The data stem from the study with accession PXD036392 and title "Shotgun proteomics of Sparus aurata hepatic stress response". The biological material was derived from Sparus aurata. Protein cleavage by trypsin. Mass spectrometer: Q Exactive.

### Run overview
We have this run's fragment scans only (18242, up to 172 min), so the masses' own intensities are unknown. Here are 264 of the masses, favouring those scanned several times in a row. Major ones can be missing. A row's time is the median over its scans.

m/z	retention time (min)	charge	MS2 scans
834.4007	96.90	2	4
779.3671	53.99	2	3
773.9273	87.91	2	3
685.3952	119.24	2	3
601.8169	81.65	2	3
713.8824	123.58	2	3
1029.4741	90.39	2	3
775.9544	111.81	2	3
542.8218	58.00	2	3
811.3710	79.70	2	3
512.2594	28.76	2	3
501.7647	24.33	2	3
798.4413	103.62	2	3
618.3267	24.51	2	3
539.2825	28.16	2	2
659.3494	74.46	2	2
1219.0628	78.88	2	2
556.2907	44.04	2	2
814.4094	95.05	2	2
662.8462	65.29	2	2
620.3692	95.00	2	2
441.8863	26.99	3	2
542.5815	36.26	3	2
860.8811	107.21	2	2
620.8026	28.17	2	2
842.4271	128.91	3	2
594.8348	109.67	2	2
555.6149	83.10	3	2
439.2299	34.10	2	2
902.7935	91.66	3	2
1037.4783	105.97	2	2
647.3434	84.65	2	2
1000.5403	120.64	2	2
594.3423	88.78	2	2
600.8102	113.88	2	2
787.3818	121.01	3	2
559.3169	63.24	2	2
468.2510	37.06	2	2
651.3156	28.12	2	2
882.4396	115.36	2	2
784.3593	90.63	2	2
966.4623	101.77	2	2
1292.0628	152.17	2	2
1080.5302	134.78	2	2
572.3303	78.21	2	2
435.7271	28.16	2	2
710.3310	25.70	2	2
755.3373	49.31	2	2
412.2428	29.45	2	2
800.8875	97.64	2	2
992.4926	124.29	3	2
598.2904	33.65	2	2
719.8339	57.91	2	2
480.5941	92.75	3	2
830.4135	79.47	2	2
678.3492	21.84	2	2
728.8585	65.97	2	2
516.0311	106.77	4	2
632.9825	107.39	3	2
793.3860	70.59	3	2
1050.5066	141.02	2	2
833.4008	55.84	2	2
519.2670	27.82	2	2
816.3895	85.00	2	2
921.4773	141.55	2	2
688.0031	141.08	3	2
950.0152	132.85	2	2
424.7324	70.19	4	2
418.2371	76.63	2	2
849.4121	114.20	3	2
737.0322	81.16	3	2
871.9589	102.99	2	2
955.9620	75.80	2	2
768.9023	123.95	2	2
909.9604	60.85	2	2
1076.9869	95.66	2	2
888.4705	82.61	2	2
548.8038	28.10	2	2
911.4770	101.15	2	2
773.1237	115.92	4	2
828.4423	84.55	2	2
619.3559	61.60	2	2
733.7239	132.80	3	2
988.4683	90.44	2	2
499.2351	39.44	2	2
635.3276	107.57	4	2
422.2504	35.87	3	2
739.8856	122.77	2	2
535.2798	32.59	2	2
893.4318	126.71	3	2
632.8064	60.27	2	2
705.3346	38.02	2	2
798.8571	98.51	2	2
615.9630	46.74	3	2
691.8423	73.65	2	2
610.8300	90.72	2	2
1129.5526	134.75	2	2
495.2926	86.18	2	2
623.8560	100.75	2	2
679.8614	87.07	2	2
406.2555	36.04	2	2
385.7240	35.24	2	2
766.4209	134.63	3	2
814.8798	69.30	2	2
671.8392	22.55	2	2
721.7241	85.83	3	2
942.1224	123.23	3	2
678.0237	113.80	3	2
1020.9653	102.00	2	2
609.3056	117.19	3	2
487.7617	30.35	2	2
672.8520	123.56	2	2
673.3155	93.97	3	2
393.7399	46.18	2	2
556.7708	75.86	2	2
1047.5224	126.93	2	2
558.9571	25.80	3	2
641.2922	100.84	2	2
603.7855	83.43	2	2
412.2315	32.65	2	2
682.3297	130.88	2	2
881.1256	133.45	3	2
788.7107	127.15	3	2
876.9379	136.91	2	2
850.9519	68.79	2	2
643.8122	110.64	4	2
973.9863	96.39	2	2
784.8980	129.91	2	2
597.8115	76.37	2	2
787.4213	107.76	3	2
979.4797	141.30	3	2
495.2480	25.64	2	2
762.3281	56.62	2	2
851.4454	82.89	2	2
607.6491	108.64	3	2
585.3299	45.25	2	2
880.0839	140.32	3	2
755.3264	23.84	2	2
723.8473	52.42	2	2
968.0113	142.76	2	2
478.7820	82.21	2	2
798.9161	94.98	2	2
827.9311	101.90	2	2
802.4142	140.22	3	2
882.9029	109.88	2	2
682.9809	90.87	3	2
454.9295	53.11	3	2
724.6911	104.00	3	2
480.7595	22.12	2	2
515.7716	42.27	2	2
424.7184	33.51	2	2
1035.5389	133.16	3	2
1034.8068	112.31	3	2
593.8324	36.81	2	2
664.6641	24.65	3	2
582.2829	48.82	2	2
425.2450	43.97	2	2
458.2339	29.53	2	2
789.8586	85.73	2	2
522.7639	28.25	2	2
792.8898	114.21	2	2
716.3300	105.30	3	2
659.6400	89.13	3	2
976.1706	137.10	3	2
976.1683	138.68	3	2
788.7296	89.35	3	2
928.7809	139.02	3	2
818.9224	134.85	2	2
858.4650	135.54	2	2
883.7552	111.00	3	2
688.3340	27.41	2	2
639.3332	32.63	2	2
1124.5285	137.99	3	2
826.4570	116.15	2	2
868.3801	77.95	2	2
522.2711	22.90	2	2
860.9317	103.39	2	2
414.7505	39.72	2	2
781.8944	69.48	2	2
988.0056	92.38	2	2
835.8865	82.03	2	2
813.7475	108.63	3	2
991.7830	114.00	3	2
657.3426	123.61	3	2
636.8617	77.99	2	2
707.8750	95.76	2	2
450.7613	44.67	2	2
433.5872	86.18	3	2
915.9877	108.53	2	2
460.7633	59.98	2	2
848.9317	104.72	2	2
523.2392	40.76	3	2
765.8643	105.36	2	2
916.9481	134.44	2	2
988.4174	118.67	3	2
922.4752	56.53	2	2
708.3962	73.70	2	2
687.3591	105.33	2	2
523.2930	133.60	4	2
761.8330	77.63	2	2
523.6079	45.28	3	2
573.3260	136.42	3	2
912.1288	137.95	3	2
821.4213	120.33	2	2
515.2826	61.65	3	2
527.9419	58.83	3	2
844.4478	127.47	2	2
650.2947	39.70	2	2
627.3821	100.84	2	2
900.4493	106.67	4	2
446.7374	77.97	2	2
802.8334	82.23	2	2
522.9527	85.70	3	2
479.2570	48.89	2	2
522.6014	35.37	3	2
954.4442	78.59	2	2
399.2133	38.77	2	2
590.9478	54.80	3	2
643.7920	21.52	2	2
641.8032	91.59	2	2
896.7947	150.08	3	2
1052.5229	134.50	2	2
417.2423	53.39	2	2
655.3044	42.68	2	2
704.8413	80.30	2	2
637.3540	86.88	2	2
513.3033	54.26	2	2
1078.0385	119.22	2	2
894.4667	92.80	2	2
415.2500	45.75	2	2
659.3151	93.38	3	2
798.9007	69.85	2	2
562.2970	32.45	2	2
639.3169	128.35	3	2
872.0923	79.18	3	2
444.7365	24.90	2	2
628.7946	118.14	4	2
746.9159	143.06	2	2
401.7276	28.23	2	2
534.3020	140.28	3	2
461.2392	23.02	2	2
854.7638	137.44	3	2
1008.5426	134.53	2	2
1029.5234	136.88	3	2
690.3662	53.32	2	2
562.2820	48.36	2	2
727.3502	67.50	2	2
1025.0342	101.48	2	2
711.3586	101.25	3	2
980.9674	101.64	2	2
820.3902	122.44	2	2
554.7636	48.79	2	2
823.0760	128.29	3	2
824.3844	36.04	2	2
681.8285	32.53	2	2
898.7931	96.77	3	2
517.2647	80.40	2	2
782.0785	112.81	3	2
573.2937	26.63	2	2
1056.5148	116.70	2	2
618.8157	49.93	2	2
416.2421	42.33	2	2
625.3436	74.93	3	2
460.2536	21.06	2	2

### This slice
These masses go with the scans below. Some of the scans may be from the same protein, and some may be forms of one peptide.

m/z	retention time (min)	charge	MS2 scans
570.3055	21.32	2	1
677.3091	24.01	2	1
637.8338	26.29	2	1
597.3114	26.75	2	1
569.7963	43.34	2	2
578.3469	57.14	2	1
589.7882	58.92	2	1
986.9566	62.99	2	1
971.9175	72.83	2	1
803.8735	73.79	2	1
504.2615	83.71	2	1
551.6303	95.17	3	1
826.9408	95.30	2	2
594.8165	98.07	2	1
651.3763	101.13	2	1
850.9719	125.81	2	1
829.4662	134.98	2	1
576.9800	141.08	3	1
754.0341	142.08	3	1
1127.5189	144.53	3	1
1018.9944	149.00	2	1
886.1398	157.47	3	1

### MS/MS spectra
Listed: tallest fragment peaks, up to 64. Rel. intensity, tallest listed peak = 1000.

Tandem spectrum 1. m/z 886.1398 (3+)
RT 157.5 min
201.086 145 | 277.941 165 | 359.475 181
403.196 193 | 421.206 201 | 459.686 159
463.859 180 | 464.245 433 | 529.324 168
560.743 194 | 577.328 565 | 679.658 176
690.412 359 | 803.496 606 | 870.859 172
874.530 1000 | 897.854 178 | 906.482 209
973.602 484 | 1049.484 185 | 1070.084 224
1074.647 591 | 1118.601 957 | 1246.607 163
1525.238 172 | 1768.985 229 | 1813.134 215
Proposed sequence: VGYTPDVLTDSVAELTVALLLTTSR and a sodium ion in place of a proton (+21.982 Da), position not fixed by the fragments
Assignment confidence: 0.40
Also possible: anything else (0.60)
Protein: Glyoxylate reductase/hydroxypyruvate reductase (grhprb, A0A671UIE2), if the peptide is right
Peaks accounted for:
201.086 int. AE
403.196 b4-H2O
421.206 b4
464.245 y4
577.328 y5
690.412 y6
803.496 y7
874.530 y8
906.482 y17++
973.602 y9
1070.084 y20++
1074.647 y10
1118.601 y21++

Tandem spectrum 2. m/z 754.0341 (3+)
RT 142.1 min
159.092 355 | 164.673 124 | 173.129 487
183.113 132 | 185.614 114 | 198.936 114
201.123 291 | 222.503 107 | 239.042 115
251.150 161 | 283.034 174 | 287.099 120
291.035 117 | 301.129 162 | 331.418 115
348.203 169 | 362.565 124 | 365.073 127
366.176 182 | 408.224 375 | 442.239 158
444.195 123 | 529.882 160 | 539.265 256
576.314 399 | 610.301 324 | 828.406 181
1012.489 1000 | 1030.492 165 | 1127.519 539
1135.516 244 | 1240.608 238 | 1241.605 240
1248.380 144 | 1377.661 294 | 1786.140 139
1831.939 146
Proposed sequence: LSGDWNPLHIDPSFAAMGGFK
Assignment confidence: 0.90
Protein: Peroxisomal multifunctional enzyme type 2 (HSD17B4, A0A671UV56)
Peaks accounted for:
159.092 Imm-W
173.129 a2
183.113 b2-H2O
201.123 b2
251.150 int. LH
301.129 int. WN
348.203 int. PLH
366.176 int. HID
408.224 y4
539.265 y5
576.314 int. PLHID
610.301 y6
828.406 y8
1012.489 y10
1030.492 y19++
1127.519 y11
1240.608 y12
1241.605 y12 isotope
1377.661 y13

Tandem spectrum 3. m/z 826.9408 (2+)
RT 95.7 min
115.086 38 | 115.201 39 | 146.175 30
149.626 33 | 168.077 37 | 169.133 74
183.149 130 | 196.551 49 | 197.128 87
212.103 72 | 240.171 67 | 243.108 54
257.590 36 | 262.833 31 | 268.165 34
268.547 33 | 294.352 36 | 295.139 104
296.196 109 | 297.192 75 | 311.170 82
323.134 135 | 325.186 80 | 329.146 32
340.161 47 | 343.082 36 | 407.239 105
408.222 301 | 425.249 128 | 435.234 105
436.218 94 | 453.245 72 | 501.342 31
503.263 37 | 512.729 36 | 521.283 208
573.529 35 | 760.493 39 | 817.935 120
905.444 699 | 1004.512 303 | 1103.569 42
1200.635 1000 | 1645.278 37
Proposed sequence: QGGPIPVVPTADFQAR
Assignment confidence: 0.90
Protein: glutamate dehydrogenase [NAD(P)(+)] (GLUD2, A0A671YX47)
Peaks accounted for:
168.077 b2-H2O
169.133 int. PV-CO
197.128 int. PV
212.103 int. GGP
243.108 b3
268.165 int. GPI
296.196 int. PVV
323.134 b4-NH3
325.186 int. GGPI
340.161 b4
425.249 a5
435.234 b5-H2O
436.218 b5-NH3
453.245 b5
521.283 y4
817.935 p-H2O++
905.444 y8
1004.512 y9
1200.635 y11

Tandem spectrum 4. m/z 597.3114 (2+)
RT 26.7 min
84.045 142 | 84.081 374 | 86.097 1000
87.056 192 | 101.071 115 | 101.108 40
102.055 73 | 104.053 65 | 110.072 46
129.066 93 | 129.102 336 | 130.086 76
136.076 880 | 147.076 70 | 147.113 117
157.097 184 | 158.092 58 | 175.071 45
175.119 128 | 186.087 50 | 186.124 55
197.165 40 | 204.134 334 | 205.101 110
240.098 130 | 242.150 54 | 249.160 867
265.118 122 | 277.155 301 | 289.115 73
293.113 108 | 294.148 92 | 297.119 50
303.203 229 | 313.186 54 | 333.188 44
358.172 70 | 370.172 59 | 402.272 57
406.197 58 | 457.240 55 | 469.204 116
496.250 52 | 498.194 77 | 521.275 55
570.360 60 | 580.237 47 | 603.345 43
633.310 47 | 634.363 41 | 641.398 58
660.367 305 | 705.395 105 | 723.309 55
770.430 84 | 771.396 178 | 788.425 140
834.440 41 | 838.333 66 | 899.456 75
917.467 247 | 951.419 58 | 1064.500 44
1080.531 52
Proposed sequence: IYEQGSNVVGK
Assignment confidence: 0.99
Protein: Alpha-2-macroglobulin bait region domain-containing protein (LOC115568978, A0A671UBV1)
Peaks accounted for:
84.045 Imm-E-H2O
84.081 Imm-K-NH3
86.097 Imm-L/I
87.056 Imm-N
101.071 Imm-Q
101.108 Imm-K
102.055 Imm-E
129.102 y1-H2O
130.086 y1-NH3
136.076 Imm-Y
147.113 y1
157.097 int. VG
158.092 int. QG-CO
186.087 int. QG
186.124 y2-H2O
204.134 y2
249.160 a2
265.118 int. YE-CO
277.155 b2
293.113 int. YE
303.203 y3
313.186 int. NVV
358.172 int. GSNV
402.272 y4
406.197 b3
603.345 y6
660.367 y7
771.396 y8-NH3
788.425 y8
899.456 y9-H2O
917.467 y9
1080.531 y10

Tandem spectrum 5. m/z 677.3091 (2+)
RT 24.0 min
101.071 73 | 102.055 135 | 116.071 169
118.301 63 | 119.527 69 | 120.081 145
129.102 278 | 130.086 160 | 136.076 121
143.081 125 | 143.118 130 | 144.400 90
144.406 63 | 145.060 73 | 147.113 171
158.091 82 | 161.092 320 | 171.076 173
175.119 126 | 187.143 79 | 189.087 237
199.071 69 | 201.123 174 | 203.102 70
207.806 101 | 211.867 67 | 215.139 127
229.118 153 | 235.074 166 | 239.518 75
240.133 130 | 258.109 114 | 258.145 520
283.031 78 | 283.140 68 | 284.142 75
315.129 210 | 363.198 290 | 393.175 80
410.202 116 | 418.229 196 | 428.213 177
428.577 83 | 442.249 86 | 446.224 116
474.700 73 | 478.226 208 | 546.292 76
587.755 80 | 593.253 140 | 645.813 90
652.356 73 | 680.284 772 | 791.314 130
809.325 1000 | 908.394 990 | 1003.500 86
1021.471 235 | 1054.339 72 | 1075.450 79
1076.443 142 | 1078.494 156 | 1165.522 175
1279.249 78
Proposed sequence: TSSGLVESDDTSR
Assignment confidence: 0.99
Protein: C3/C5 convertase (LOC115594248, A0A671VIF6)
Peaks accounted for:
102.055 Imm-E
145.060 int. SG
158.091 y1-NH3
161.092 a2
171.076 b2-H2O
175.119 y1
189.087 b2
201.123 int. VE-CO
229.118 int. VE
240.133 int. SGL-H2O
258.109 b3-H2O
258.145 int. SGL
315.129 b4-H2O
363.198 y3
418.229 a5
428.213 b5-H2O
446.224 b5
478.226 y4
593.253 y5
680.284 y6
791.314 y7-H2O
809.325 y7
908.394 y8
1021.471 y9
1078.494 y10
1165.522 y11

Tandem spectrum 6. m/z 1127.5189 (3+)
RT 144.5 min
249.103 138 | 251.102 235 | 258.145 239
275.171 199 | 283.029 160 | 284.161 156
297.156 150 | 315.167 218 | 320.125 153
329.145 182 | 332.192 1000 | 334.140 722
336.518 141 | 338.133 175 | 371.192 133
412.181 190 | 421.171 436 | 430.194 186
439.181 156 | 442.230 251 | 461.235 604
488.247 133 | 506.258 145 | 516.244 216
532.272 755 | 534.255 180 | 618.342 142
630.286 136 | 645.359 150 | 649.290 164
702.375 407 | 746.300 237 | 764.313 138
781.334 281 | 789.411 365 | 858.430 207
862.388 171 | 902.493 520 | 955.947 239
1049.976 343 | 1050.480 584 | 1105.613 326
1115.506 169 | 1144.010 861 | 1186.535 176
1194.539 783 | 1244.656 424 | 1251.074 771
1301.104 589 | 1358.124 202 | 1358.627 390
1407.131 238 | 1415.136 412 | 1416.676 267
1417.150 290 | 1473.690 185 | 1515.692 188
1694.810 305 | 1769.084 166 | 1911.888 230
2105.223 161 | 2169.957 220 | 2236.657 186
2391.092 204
Proposed sequence: TSYSLNDVLTGMGMTDMFGDRADLSGIAEGQK
Assignment confidence: 0.99
Protein: Thyroxine-binding globulin (LOC115581111, A0A671VW10)
Peaks accounted for:
251.102 int. SY
258.145 y2-NH3
275.171 y2
315.167 y3-NH3
320.125 int. FGD
329.145 int. NDV
332.192 y3
334.140 b3-H2O
338.133 int. SYS
371.192 int. GIAE
421.171 b4-H2O
430.194 int. SLND
439.181 b4
442.230 int. LNDV
461.235 y4
532.272 y5
534.255 b5-H2O
645.359 y6
702.375 y7
764.313 b7-NH3
781.334 b7
789.411 y8
862.388 b8-H2O
902.493 y9
955.947 y18++
1049.976 y20++
1050.480 y20++ isotope
1115.506 y21++
1144.010 y22++
1194.539 y23++
1244.656 y12
1251.074 y24++
1358.124 y26++
1358.627 y26++ isotope
1415.136 y27++
1694.810 y16

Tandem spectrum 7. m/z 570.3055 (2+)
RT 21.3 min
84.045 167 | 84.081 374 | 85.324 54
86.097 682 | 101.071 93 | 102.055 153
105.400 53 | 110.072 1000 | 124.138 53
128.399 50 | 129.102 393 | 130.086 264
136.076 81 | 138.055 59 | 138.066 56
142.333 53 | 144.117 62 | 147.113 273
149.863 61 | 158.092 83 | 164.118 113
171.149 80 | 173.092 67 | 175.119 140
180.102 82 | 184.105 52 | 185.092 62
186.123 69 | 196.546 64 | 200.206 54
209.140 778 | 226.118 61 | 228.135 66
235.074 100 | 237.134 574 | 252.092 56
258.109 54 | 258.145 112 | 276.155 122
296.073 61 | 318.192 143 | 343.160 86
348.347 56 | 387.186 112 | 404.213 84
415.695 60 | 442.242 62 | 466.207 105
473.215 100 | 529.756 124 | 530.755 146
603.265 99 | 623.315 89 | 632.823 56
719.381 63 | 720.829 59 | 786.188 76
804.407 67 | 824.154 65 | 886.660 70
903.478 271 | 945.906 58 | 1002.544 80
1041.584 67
Proposed sequence: HVVDATLQEK
Assignment confidence: 0.99
Protein: Exosome component 7 (EXOSC7, A0A671XDA2)
Peaks accounted for:
84.045 Imm-E-H2O
84.081 Imm-K-NH3
86.097 Imm-L/I
101.071 Imm-Q
102.055 Imm-E
110.072 Imm-H
129.102 y1-H2O
130.086 y1-NH3
147.113 y1
173.092 int. AT
209.140 a2
237.134 b2
258.109 int. QE
258.145 y2-H2O
276.155 y2
318.192 b3-H2O
387.186 y3-NH3
404.213 y3
623.315 b6
804.407 y7
903.478 y8
1002.544 y9

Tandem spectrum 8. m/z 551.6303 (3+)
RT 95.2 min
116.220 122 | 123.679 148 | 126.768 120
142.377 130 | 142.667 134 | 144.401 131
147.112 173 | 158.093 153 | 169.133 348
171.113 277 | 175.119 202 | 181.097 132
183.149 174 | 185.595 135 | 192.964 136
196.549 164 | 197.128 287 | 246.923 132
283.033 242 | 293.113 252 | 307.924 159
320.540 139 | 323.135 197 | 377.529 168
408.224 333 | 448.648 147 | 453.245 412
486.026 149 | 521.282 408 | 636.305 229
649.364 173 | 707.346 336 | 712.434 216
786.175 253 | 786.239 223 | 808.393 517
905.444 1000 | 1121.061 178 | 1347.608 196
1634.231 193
The same neutral mass as scan 3, at another charge. Shared peaks include that scan's b5, y4 and y8.
Proposed sequence: QGGPIPVVPTADFQAR
Assignment confidence: 0.99
Protein: glutamate dehydrogenase [NAD(P)(+)] (GLUD2, A0A671YX47)
Peaks accounted for:
158.093 a2
175.119 y1
323.135 b4-NH3
453.245 b5
521.282 y4
636.305 y5
649.364 b7
707.346 y6
808.393 y7
905.444 y8

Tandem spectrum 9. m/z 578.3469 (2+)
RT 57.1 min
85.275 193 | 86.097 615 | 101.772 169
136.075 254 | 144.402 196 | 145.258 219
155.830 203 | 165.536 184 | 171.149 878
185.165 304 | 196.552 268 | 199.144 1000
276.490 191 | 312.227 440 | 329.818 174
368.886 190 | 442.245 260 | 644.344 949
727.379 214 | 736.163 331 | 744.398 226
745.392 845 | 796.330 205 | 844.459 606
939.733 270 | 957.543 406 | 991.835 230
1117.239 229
Proposed sequence: VVLVTGAGGGIGR
Assignment confidence: 0.90
Protein: Peroxisomal multifunctional enzyme type 2 (HSD17B4, A0A671UV56)
Peaks accounted for:
86.097 Imm-L/I
171.149 a2
199.144 b2
312.227 b3
644.344 y8
727.379 y9-H2O
745.392 y9
844.459 y10
957.543 y11

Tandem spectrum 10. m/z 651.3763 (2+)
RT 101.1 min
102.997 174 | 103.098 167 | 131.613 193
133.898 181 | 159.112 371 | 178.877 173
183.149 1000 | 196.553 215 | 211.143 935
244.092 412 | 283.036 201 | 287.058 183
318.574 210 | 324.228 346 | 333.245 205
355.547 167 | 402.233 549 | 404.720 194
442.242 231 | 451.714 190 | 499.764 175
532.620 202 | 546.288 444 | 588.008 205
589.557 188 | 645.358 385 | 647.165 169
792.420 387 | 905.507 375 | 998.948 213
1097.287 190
Proposed sequence: SVPLLFVGSPSAK
Assignment confidence: 0.90
Protein: All-trans-retinol 13,14-reductase (RETSAT, A0A671VYE8)
Peaks accounted for:
159.112 a2
324.228 int. PLL
402.233 y4
546.288 y6
645.358 y7
792.420 y8
905.507 y9

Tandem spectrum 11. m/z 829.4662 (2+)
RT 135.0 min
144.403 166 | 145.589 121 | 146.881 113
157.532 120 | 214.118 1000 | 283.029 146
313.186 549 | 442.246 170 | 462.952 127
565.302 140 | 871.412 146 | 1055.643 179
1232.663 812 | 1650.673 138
Proposed sequence: VNVIPSLAEAYVNLR
Assignment confidence: 0.60
Also possible: anything else (0.40)
Protein: Peptidase M20 domain containing 1, tandem duplicate 2 (pm20d1.2, A0A671V7J0), if the peptide is right
Peaks accounted for:
214.118 b2
313.186 b3
1232.663 y11

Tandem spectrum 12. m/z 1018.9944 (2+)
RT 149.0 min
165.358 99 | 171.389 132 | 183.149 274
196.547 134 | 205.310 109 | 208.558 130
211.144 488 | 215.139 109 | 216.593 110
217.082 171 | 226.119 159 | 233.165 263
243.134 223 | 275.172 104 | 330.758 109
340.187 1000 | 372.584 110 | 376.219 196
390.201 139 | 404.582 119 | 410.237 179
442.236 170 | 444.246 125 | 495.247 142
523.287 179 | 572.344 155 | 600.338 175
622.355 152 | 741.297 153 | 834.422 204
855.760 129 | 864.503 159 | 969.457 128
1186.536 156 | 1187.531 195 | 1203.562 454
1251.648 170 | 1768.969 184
Proposed sequence: LILGNDNNDYAPLEFLES
Assignment confidence: 0.60
Also possible: anything else (0.40)
Protein: C3/C5 convertase (LOC115594248, A0A671VIF6), if the peptide is right
Peaks accounted for:
217.082 y2-H2O
495.247 y4
834.422 y7
969.457 b9
1186.536 b11-NH3
1187.531 b11-NH3 isotope
1203.562 b11
Probable co-eluting peptide: TTLQTLFPQIAVETEQSNWLQVFTQK, charge 3, m/z 1017.53; its peaks: y2 275.172, y3 376.219, b4 444.246, y4 523.287, y5 622.355

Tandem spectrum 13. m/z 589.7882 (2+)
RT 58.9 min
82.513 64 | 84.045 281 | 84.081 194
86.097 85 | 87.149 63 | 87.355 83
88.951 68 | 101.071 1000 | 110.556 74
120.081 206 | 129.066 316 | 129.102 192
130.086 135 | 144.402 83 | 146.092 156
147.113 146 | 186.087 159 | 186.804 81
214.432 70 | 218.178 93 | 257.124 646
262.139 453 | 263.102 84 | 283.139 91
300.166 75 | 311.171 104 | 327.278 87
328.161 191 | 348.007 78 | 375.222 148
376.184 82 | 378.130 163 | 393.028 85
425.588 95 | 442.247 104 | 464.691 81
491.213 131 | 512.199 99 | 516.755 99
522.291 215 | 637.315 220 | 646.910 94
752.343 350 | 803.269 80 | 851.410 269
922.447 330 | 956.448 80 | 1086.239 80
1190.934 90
Proposed sequence: no confident match

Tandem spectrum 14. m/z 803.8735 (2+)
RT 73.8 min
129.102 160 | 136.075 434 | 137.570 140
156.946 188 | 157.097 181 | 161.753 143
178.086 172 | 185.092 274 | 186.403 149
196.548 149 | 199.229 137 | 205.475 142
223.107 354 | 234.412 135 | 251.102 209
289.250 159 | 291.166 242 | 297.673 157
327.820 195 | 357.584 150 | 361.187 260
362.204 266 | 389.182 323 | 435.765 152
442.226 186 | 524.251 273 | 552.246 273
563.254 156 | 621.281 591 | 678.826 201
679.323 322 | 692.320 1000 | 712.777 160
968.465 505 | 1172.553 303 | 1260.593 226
Proposed sequence: YSPSGFYIASGDASGK
Assignment confidence: 0.90
Protein: WD repeat domain 1 (WDR1, A0A671UEA4)
Peaks accounted for:
129.102 y1-H2O
136.075 Imm-Y
157.097 int. SP-CO
185.092 int. SP
223.107 a2
251.102 b2
291.166 y3
362.204 y4
389.182 int. PSGF
552.246 int. PSGFY
621.281 y7
678.826 y14++
679.323 y14++ isotope
692.320 y8
968.465 y10
1172.553 y12

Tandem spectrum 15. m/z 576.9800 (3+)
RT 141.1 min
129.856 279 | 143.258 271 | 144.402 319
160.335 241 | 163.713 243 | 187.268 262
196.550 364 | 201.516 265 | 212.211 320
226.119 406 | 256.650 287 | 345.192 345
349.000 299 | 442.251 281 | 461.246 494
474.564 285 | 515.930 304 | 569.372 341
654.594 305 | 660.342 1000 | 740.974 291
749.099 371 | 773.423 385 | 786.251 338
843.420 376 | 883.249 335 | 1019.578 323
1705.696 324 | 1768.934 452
Proposed sequence: EVELPGAFILGAAGAASR
Assignment confidence: 0.60
Also possible: anything else (0.40)
Protein: Chromosome 11 open reading frame 54 (C11orf54, A0A671U1P1), if the peptide is right
Peaks accounted for:
226.119 int. PGA
461.246 y5
660.342 y8
773.423 y9
843.420 b8

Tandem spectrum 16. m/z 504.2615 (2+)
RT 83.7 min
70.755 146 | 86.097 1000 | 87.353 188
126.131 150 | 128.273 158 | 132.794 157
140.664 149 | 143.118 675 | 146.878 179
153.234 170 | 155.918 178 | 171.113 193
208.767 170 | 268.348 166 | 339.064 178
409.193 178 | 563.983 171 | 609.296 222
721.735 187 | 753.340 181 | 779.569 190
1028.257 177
Proposed sequence: GLDIDFATR
Assignment confidence: 0.90
Protein: Cellular retinoic acid-binding protein 1 (RBP2, A0A185NW17)
Peaks accounted for:
86.097 Imm-L/I
143.118 a2
171.113 b2
609.296 y5

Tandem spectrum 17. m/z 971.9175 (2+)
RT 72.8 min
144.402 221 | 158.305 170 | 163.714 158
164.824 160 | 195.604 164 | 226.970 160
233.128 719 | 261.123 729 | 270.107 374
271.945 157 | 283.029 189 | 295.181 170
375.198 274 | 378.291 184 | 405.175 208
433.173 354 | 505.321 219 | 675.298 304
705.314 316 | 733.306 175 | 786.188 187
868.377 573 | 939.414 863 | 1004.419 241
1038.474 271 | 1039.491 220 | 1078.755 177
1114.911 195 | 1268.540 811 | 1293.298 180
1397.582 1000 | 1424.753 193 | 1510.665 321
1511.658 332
Proposed sequence: GDPYLEDDVAYNSEAER
Assignment confidence: 0.99
Protein: Metalloendopeptidase (LOC115586110, A0A671XG76)
Peaks accounted for:
233.128 int. PY-CO
261.123 int. PY
270.107 b3
375.198 y3
405.175 a4
433.173 b4
675.298 b6
705.314 y6
733.306 int. PYLEDD
868.377 y7
939.414 y8
1004.419 b9
1038.474 y9
1268.540 y11
1397.582 y12
1510.665 y13
1511.658 y13 isotope

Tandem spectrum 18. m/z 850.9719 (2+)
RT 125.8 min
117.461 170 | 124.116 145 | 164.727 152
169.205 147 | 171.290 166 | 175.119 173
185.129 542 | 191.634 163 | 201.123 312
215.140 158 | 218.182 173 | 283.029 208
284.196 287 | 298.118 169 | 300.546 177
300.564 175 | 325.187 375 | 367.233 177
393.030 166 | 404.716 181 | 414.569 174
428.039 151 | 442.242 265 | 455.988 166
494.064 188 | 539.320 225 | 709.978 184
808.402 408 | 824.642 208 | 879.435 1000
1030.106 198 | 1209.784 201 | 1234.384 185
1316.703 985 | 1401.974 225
Proposed sequence: IAVTPLNIAGGLTSSMR
Assignment confidence: 0.90
Protein: Glyoxylate reductase/hydroxypyruvate reductase (grhprb, A0A671UIE2)
Peaks accounted for:
175.119 y1
185.129 b2
284.196 b3
325.187 int. PLN
367.233 b4-H2O
808.402 y8
879.435 y9
1316.703 y13

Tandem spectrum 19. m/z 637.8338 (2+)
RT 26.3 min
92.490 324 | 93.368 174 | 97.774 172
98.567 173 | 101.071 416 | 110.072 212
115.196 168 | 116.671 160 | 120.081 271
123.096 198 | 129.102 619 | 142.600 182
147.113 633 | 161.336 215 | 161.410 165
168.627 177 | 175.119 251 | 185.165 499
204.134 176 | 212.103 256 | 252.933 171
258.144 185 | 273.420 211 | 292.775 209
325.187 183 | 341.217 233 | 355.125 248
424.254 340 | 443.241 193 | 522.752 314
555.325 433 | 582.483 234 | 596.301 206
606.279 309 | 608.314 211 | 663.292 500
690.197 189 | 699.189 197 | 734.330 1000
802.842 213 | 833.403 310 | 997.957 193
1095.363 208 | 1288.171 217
Proposed sequence: VLQTVAGGETDGK
Assignment confidence: 0.99
Protein: 2-aminoethanethiol (cysteamine) dioxygenase a (ADO, A0A671V4F2)
Peaks accounted for:
101.071 Imm-Q
129.102 y1-H2O
147.113 y1
185.165 a2
204.134 y2
341.217 b3
424.254 b4-H2O
522.752 y11-H2O++
663.292 y7
734.330 y8
833.403 y9

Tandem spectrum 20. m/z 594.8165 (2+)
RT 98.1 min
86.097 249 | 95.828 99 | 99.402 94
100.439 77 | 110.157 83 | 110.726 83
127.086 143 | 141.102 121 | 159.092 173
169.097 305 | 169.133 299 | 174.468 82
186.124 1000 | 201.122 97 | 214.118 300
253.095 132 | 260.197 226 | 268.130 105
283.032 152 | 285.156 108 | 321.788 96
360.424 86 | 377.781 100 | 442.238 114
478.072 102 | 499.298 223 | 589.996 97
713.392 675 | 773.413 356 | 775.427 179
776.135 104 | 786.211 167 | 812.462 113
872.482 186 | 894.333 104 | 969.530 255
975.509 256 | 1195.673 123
Proposed sequence: NVAEWTIDLK
Assignment confidence: 0.90
Protein: Peroxisomal multifunctional enzyme type 2 (HSD17B4, A0A671UV56)
Peaks accounted for:
86.097 Imm-L/I
159.092 Imm-W
186.124 a2
214.118 b2
260.197 y2
268.130 b3-NH3
285.156 b3
775.427 y6
975.509 y8

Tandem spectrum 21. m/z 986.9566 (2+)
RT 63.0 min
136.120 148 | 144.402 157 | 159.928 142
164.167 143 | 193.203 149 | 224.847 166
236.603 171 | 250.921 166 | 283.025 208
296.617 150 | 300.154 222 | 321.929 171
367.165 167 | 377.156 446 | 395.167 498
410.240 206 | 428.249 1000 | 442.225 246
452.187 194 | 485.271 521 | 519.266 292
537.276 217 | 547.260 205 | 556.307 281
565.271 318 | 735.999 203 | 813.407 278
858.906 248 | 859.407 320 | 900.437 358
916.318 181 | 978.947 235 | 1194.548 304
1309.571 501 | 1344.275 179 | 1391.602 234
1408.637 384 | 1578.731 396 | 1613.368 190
Proposed sequence: EQHGIVDYMSEQAGPPSK
Assignment confidence: 0.99
Protein: Protein disulfide-isomerase A4 (PDIA4, A0A671WKI0)
Peaks accounted for:
377.156 b3-H2O
395.167 b3
410.240 y4-H2O
428.249 y4
452.187 b4
485.271 y5
537.276 a5
547.260 b5-H2O
556.307 y6
565.271 b5
813.407 y8
900.437 y9
1194.548 y11
1309.571 y12
1391.602 y13-NH3
1408.637 y13
1578.731 y15

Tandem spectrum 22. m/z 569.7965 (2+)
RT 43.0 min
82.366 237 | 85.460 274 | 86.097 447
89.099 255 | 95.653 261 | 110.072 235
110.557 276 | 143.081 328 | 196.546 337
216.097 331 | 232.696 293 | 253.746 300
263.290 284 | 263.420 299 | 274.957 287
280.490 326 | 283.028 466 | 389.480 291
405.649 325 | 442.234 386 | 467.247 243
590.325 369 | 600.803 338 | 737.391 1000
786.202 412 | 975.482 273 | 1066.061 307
Proposed sequence: NTSVFINTSR
Assignment confidence: 0.90
Protein: Glyoxylate reductase/hydroxypyruvate reductase (grhprb, A0A671UIE2)
Peaks accounted for:
86.097 Imm-L/I
216.097 b2
590.325 y5
737.391 y6

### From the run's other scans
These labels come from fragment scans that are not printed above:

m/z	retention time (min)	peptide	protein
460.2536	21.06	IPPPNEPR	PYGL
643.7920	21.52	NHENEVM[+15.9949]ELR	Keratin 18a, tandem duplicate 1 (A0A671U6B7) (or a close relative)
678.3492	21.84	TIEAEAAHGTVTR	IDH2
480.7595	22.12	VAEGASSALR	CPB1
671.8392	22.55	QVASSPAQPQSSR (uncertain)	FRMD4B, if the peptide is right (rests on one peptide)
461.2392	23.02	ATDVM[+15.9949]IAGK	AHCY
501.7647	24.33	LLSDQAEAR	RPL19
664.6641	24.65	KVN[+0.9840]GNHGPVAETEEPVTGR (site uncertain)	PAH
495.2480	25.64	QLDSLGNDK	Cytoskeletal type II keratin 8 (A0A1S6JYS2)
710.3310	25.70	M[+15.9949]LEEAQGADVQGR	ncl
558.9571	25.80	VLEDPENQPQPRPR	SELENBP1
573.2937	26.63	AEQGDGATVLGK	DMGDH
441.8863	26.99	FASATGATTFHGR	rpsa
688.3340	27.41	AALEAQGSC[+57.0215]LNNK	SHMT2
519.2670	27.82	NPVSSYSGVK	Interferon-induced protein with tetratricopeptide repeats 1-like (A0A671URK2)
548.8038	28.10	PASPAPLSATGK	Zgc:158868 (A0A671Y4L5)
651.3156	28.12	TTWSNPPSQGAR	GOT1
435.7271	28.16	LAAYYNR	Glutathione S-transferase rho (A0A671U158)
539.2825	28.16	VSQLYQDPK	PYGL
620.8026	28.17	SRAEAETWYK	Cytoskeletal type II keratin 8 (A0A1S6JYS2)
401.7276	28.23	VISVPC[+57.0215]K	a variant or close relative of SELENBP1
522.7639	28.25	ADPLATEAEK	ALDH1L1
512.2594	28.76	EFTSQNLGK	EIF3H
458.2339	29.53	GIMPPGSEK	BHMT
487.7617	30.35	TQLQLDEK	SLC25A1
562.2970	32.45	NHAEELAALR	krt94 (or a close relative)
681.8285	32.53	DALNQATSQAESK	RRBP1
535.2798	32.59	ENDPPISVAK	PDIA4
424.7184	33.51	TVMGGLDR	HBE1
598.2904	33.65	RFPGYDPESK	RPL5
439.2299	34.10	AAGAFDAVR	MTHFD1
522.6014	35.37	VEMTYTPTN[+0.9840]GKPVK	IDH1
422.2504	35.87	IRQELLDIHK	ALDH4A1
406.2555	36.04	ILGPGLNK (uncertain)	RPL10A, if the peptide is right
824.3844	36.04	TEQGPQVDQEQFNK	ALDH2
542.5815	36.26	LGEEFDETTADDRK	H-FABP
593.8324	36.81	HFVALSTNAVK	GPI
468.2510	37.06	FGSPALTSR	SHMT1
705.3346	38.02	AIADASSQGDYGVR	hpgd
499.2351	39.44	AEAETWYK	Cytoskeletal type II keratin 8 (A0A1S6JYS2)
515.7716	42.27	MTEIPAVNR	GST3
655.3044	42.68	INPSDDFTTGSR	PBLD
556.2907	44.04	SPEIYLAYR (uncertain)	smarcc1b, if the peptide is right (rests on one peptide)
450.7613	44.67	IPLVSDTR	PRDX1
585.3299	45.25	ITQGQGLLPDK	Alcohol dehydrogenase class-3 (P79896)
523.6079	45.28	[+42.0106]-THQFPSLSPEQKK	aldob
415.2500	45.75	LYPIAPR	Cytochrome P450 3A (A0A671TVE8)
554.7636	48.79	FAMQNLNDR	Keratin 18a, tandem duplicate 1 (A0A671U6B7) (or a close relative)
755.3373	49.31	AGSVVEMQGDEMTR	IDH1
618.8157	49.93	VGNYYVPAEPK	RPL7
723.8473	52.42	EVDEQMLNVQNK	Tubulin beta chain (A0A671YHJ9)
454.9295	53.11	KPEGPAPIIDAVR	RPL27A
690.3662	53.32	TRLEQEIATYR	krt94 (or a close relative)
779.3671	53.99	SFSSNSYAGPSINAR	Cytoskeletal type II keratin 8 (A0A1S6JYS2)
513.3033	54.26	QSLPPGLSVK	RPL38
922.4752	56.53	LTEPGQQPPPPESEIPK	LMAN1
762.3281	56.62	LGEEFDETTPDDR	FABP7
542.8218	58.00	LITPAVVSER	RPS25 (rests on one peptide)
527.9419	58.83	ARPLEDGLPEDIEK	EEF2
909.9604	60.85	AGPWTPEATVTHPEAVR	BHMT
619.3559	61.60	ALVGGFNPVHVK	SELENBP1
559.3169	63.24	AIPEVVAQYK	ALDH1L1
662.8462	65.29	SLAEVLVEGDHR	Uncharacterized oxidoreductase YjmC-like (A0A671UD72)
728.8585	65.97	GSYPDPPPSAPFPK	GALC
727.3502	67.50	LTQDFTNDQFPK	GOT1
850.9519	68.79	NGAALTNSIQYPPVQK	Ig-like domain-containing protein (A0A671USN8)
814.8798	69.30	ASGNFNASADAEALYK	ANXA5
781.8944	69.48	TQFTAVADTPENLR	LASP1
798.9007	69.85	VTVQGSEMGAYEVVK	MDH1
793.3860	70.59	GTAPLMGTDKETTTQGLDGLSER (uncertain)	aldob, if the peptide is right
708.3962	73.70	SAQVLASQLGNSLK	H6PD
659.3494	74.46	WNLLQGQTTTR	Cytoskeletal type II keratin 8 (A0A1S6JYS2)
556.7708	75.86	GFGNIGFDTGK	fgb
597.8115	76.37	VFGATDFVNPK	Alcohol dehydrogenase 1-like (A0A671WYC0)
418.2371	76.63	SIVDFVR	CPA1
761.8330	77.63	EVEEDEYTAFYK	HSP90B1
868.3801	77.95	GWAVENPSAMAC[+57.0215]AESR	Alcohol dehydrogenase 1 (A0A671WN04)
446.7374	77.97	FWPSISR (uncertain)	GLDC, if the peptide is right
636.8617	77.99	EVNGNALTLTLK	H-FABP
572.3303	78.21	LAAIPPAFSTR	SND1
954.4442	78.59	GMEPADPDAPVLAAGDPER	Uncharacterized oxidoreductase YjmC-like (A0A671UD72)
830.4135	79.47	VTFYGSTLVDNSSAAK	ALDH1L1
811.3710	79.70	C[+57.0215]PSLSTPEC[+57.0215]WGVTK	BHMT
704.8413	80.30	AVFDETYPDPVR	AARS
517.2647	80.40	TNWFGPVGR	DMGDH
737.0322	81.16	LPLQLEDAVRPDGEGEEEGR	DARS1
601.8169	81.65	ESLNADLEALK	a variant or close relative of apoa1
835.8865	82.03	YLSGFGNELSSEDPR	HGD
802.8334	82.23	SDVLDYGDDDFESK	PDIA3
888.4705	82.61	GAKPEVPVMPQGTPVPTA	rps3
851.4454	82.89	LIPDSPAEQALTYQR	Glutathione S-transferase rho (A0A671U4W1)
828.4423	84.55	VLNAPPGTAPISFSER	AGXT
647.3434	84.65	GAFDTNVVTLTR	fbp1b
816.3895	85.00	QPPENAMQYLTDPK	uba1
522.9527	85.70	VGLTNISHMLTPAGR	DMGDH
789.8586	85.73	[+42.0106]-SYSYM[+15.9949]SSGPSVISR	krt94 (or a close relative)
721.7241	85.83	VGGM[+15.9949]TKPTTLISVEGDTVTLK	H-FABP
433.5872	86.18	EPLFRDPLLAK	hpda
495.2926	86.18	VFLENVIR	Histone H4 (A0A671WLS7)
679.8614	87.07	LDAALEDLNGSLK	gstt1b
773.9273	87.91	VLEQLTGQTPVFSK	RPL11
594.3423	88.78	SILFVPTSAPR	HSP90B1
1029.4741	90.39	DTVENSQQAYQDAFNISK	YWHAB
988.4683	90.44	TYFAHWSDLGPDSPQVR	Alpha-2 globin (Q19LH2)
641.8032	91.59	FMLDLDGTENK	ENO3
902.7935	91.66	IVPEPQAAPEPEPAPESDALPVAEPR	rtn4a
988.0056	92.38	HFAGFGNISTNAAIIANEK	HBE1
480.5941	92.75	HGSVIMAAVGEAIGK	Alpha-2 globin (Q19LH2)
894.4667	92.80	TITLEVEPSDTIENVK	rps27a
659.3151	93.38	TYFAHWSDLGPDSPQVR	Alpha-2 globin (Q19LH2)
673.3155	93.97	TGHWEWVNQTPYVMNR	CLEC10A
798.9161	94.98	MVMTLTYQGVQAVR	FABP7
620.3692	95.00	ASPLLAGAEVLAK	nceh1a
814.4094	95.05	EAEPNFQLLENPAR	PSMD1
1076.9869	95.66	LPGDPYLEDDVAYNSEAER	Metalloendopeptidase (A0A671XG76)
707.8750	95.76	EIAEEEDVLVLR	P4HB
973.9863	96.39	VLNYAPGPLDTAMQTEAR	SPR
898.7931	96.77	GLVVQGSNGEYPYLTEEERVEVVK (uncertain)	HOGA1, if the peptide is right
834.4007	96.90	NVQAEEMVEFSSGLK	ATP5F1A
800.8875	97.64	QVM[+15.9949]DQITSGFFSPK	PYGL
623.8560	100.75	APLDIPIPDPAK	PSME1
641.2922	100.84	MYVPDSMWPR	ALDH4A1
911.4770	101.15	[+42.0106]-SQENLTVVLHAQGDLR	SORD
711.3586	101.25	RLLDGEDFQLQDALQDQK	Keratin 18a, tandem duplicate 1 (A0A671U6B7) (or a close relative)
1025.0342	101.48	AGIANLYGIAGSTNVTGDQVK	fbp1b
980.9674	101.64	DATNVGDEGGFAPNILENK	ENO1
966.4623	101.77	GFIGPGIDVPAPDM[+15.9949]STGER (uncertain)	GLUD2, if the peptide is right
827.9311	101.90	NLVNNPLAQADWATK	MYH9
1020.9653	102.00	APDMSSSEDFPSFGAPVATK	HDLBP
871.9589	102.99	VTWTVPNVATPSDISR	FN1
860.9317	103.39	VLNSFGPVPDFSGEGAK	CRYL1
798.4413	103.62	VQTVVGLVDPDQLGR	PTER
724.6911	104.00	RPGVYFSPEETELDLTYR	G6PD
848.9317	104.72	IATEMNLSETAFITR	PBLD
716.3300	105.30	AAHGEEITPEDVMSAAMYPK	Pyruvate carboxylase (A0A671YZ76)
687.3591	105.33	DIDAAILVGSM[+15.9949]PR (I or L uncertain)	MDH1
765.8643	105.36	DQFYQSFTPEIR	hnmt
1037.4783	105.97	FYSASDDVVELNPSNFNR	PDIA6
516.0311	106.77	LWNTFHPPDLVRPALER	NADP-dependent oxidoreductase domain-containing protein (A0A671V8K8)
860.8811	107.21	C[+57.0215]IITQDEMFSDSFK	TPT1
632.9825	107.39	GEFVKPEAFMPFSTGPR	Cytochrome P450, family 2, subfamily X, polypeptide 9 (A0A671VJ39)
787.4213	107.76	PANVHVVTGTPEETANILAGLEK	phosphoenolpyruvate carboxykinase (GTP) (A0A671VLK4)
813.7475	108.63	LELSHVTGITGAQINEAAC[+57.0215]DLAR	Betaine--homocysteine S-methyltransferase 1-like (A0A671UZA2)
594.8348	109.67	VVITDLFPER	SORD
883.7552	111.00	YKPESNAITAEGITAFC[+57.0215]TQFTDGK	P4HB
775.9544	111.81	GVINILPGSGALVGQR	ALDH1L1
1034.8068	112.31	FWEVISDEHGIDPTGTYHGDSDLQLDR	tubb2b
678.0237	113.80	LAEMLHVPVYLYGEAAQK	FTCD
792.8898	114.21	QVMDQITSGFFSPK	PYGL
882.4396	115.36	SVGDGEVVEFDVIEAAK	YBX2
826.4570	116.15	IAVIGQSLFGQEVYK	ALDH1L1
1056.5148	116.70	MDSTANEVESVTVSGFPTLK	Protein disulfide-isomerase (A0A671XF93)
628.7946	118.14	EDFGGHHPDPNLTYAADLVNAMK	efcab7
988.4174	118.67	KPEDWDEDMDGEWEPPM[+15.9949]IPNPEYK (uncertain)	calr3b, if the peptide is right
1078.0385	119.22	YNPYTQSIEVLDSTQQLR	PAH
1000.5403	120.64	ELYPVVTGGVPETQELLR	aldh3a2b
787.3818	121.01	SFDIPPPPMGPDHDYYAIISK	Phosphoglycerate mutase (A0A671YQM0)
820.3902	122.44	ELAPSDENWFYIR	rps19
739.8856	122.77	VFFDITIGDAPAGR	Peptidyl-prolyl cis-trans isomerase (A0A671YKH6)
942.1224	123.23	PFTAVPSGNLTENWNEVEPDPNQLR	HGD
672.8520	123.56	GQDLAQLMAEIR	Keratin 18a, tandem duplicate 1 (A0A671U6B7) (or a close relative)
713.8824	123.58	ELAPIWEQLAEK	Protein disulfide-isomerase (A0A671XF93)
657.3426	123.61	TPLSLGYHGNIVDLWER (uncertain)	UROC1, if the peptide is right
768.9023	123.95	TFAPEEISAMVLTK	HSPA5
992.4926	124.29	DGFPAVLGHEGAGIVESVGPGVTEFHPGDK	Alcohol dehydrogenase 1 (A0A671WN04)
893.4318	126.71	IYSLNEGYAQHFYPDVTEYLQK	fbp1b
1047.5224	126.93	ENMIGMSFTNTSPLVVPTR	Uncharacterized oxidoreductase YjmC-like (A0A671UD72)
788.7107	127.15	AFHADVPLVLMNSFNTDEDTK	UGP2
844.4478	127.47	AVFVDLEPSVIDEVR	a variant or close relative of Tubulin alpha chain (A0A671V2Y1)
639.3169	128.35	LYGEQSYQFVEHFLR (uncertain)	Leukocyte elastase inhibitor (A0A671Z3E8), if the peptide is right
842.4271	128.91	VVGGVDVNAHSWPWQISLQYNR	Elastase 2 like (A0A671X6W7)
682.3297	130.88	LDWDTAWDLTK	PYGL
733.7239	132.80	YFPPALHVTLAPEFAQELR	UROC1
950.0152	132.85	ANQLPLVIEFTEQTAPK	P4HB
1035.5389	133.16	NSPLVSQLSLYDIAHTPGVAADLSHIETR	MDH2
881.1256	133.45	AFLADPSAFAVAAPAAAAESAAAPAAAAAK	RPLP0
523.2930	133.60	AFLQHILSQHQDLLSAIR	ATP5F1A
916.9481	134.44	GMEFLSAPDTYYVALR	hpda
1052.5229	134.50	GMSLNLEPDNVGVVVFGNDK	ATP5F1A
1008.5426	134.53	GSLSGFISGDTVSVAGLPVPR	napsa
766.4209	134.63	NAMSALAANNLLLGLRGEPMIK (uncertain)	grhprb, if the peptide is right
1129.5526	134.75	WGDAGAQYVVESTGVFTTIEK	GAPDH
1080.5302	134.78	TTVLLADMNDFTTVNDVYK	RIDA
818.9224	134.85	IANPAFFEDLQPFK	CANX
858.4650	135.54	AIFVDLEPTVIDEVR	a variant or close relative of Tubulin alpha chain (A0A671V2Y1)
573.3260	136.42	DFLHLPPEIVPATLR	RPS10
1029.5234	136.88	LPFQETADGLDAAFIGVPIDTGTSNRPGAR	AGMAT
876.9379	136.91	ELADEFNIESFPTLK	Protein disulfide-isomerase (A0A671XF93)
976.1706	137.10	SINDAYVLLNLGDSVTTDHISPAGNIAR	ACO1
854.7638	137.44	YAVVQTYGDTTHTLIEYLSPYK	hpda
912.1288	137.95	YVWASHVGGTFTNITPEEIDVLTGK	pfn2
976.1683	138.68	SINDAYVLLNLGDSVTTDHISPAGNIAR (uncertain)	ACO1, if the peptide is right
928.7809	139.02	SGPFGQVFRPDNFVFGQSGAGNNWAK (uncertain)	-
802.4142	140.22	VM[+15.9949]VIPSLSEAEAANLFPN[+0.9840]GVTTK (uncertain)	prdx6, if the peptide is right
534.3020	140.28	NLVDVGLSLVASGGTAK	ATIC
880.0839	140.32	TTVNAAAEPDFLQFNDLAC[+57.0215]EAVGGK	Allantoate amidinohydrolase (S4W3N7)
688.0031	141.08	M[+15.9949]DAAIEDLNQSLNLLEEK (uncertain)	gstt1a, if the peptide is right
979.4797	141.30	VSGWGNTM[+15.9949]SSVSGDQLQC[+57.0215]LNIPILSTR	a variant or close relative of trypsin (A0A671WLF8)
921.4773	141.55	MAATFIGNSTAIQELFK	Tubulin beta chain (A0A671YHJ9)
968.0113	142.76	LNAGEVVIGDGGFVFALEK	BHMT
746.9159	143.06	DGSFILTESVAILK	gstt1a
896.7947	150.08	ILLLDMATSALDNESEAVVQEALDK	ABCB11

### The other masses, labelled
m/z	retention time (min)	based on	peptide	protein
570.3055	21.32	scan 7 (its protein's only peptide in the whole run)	HVVDATLQEK	EXOSC7 (rests on one peptide)
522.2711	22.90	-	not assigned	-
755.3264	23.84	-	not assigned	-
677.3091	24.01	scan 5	TSSGLVESDDTSR	C3/C5 convertase (A0A671VIF6)
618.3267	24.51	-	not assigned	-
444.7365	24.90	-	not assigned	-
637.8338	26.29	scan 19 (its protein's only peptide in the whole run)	VLQTVAGGETDGK	ADO (rests on one peptide)
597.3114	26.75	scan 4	IYEQGSNVVGK	Alpha-2-macroglobulin bait region domain-containing protein (A0A671UBV1)
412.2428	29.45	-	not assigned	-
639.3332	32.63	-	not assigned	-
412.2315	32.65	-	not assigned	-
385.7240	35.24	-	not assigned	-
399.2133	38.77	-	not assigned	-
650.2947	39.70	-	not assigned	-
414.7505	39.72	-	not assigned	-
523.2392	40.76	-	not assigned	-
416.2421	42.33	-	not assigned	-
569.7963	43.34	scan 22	NTSVFINTSR	grhprb
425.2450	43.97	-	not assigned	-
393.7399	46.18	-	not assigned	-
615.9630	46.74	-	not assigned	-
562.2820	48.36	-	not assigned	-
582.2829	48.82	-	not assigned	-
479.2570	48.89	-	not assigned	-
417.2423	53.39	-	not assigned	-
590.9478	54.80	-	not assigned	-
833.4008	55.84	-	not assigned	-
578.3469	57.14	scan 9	VVLVTGAGGGIGR	HSD17B4
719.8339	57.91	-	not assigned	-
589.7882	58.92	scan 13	not assigned	-
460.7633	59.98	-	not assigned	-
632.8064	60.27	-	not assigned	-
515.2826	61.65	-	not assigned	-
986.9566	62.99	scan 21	EQHGIVDYMSEQAGPPSK	PDIA4
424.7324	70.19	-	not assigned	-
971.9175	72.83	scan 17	GDPYLEDDVAYNSEAER	Metalloendopeptidase (A0A671XG76)
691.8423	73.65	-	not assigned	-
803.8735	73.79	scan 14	YSPSGFYIASGDASGK	WDR1
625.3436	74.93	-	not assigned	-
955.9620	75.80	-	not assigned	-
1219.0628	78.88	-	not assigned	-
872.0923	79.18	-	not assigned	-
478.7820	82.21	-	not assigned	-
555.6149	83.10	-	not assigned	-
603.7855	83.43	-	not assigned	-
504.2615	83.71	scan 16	GLDIDFATR	RBP2
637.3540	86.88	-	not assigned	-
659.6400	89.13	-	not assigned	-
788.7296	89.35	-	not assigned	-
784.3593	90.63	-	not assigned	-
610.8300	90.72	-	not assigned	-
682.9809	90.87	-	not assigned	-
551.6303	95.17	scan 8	QGGPIPVVPTADFQAR	GLUD2
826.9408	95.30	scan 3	QGGPIPVVPTADFQAR	GLUD2
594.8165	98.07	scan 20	NVAEWTIDLK	HSD17B4
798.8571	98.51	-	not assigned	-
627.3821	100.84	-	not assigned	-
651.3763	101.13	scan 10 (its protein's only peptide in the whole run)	SVPLLFVGSPSAK	RETSAT (rests on one peptide)
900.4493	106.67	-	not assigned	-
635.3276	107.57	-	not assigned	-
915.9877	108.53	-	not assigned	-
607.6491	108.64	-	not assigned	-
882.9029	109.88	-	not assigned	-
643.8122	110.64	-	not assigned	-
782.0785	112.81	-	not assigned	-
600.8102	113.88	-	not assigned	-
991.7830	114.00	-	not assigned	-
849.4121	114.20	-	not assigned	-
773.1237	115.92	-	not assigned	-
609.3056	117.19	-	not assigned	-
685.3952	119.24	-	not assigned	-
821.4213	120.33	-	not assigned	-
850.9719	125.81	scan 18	IAVTPLNIAGGLTSSMR	grhprb
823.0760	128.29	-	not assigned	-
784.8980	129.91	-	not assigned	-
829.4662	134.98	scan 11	VNVIPSLAEAYVNLR (uncertain)	pm20d1.2, if the peptide is right
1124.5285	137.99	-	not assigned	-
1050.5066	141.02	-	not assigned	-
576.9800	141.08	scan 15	EVELPGAFILGAAGAASR (uncertain)	C11orf54, if the peptide is right
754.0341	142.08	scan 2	LSGDWNPLHIDPSFAAMGGFK	HSD17B4
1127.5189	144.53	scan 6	TSYSLNDVLTGMGMTDMFGDRADLSGIAEGQK	Thyroxine-binding globulin (A0A671VW10)
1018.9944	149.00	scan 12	LILGNDNNDYAPLEFLES (uncertain)	C3/C5 convertase (A0A671VIF6), if the peptide is right
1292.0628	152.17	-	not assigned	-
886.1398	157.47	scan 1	VGYTPDVLTDSVAELTVALLLTTSR, carrying a sodium ion in place of a proton (+21.982 Da) at an undetermined site (only a guess)	grhprb, if the peptide is right

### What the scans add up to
- Scans 2, 9 and 20: 3 peptides of Peroxisomal multifunctional enzyme type 2 (HSD17B4, A0A671UV56). These scans cover residues 9-21, 506-526 and 659-668 of its 735 residues.
- Scans 18 and 22: 2 peptides of Glyoxylate reductase/hydroxypyruvate reductase (grhprb, A0A671UIE2). These scans cover residues 14-30 and 274-283 of its 366 residues. Scan 1 may belong here too.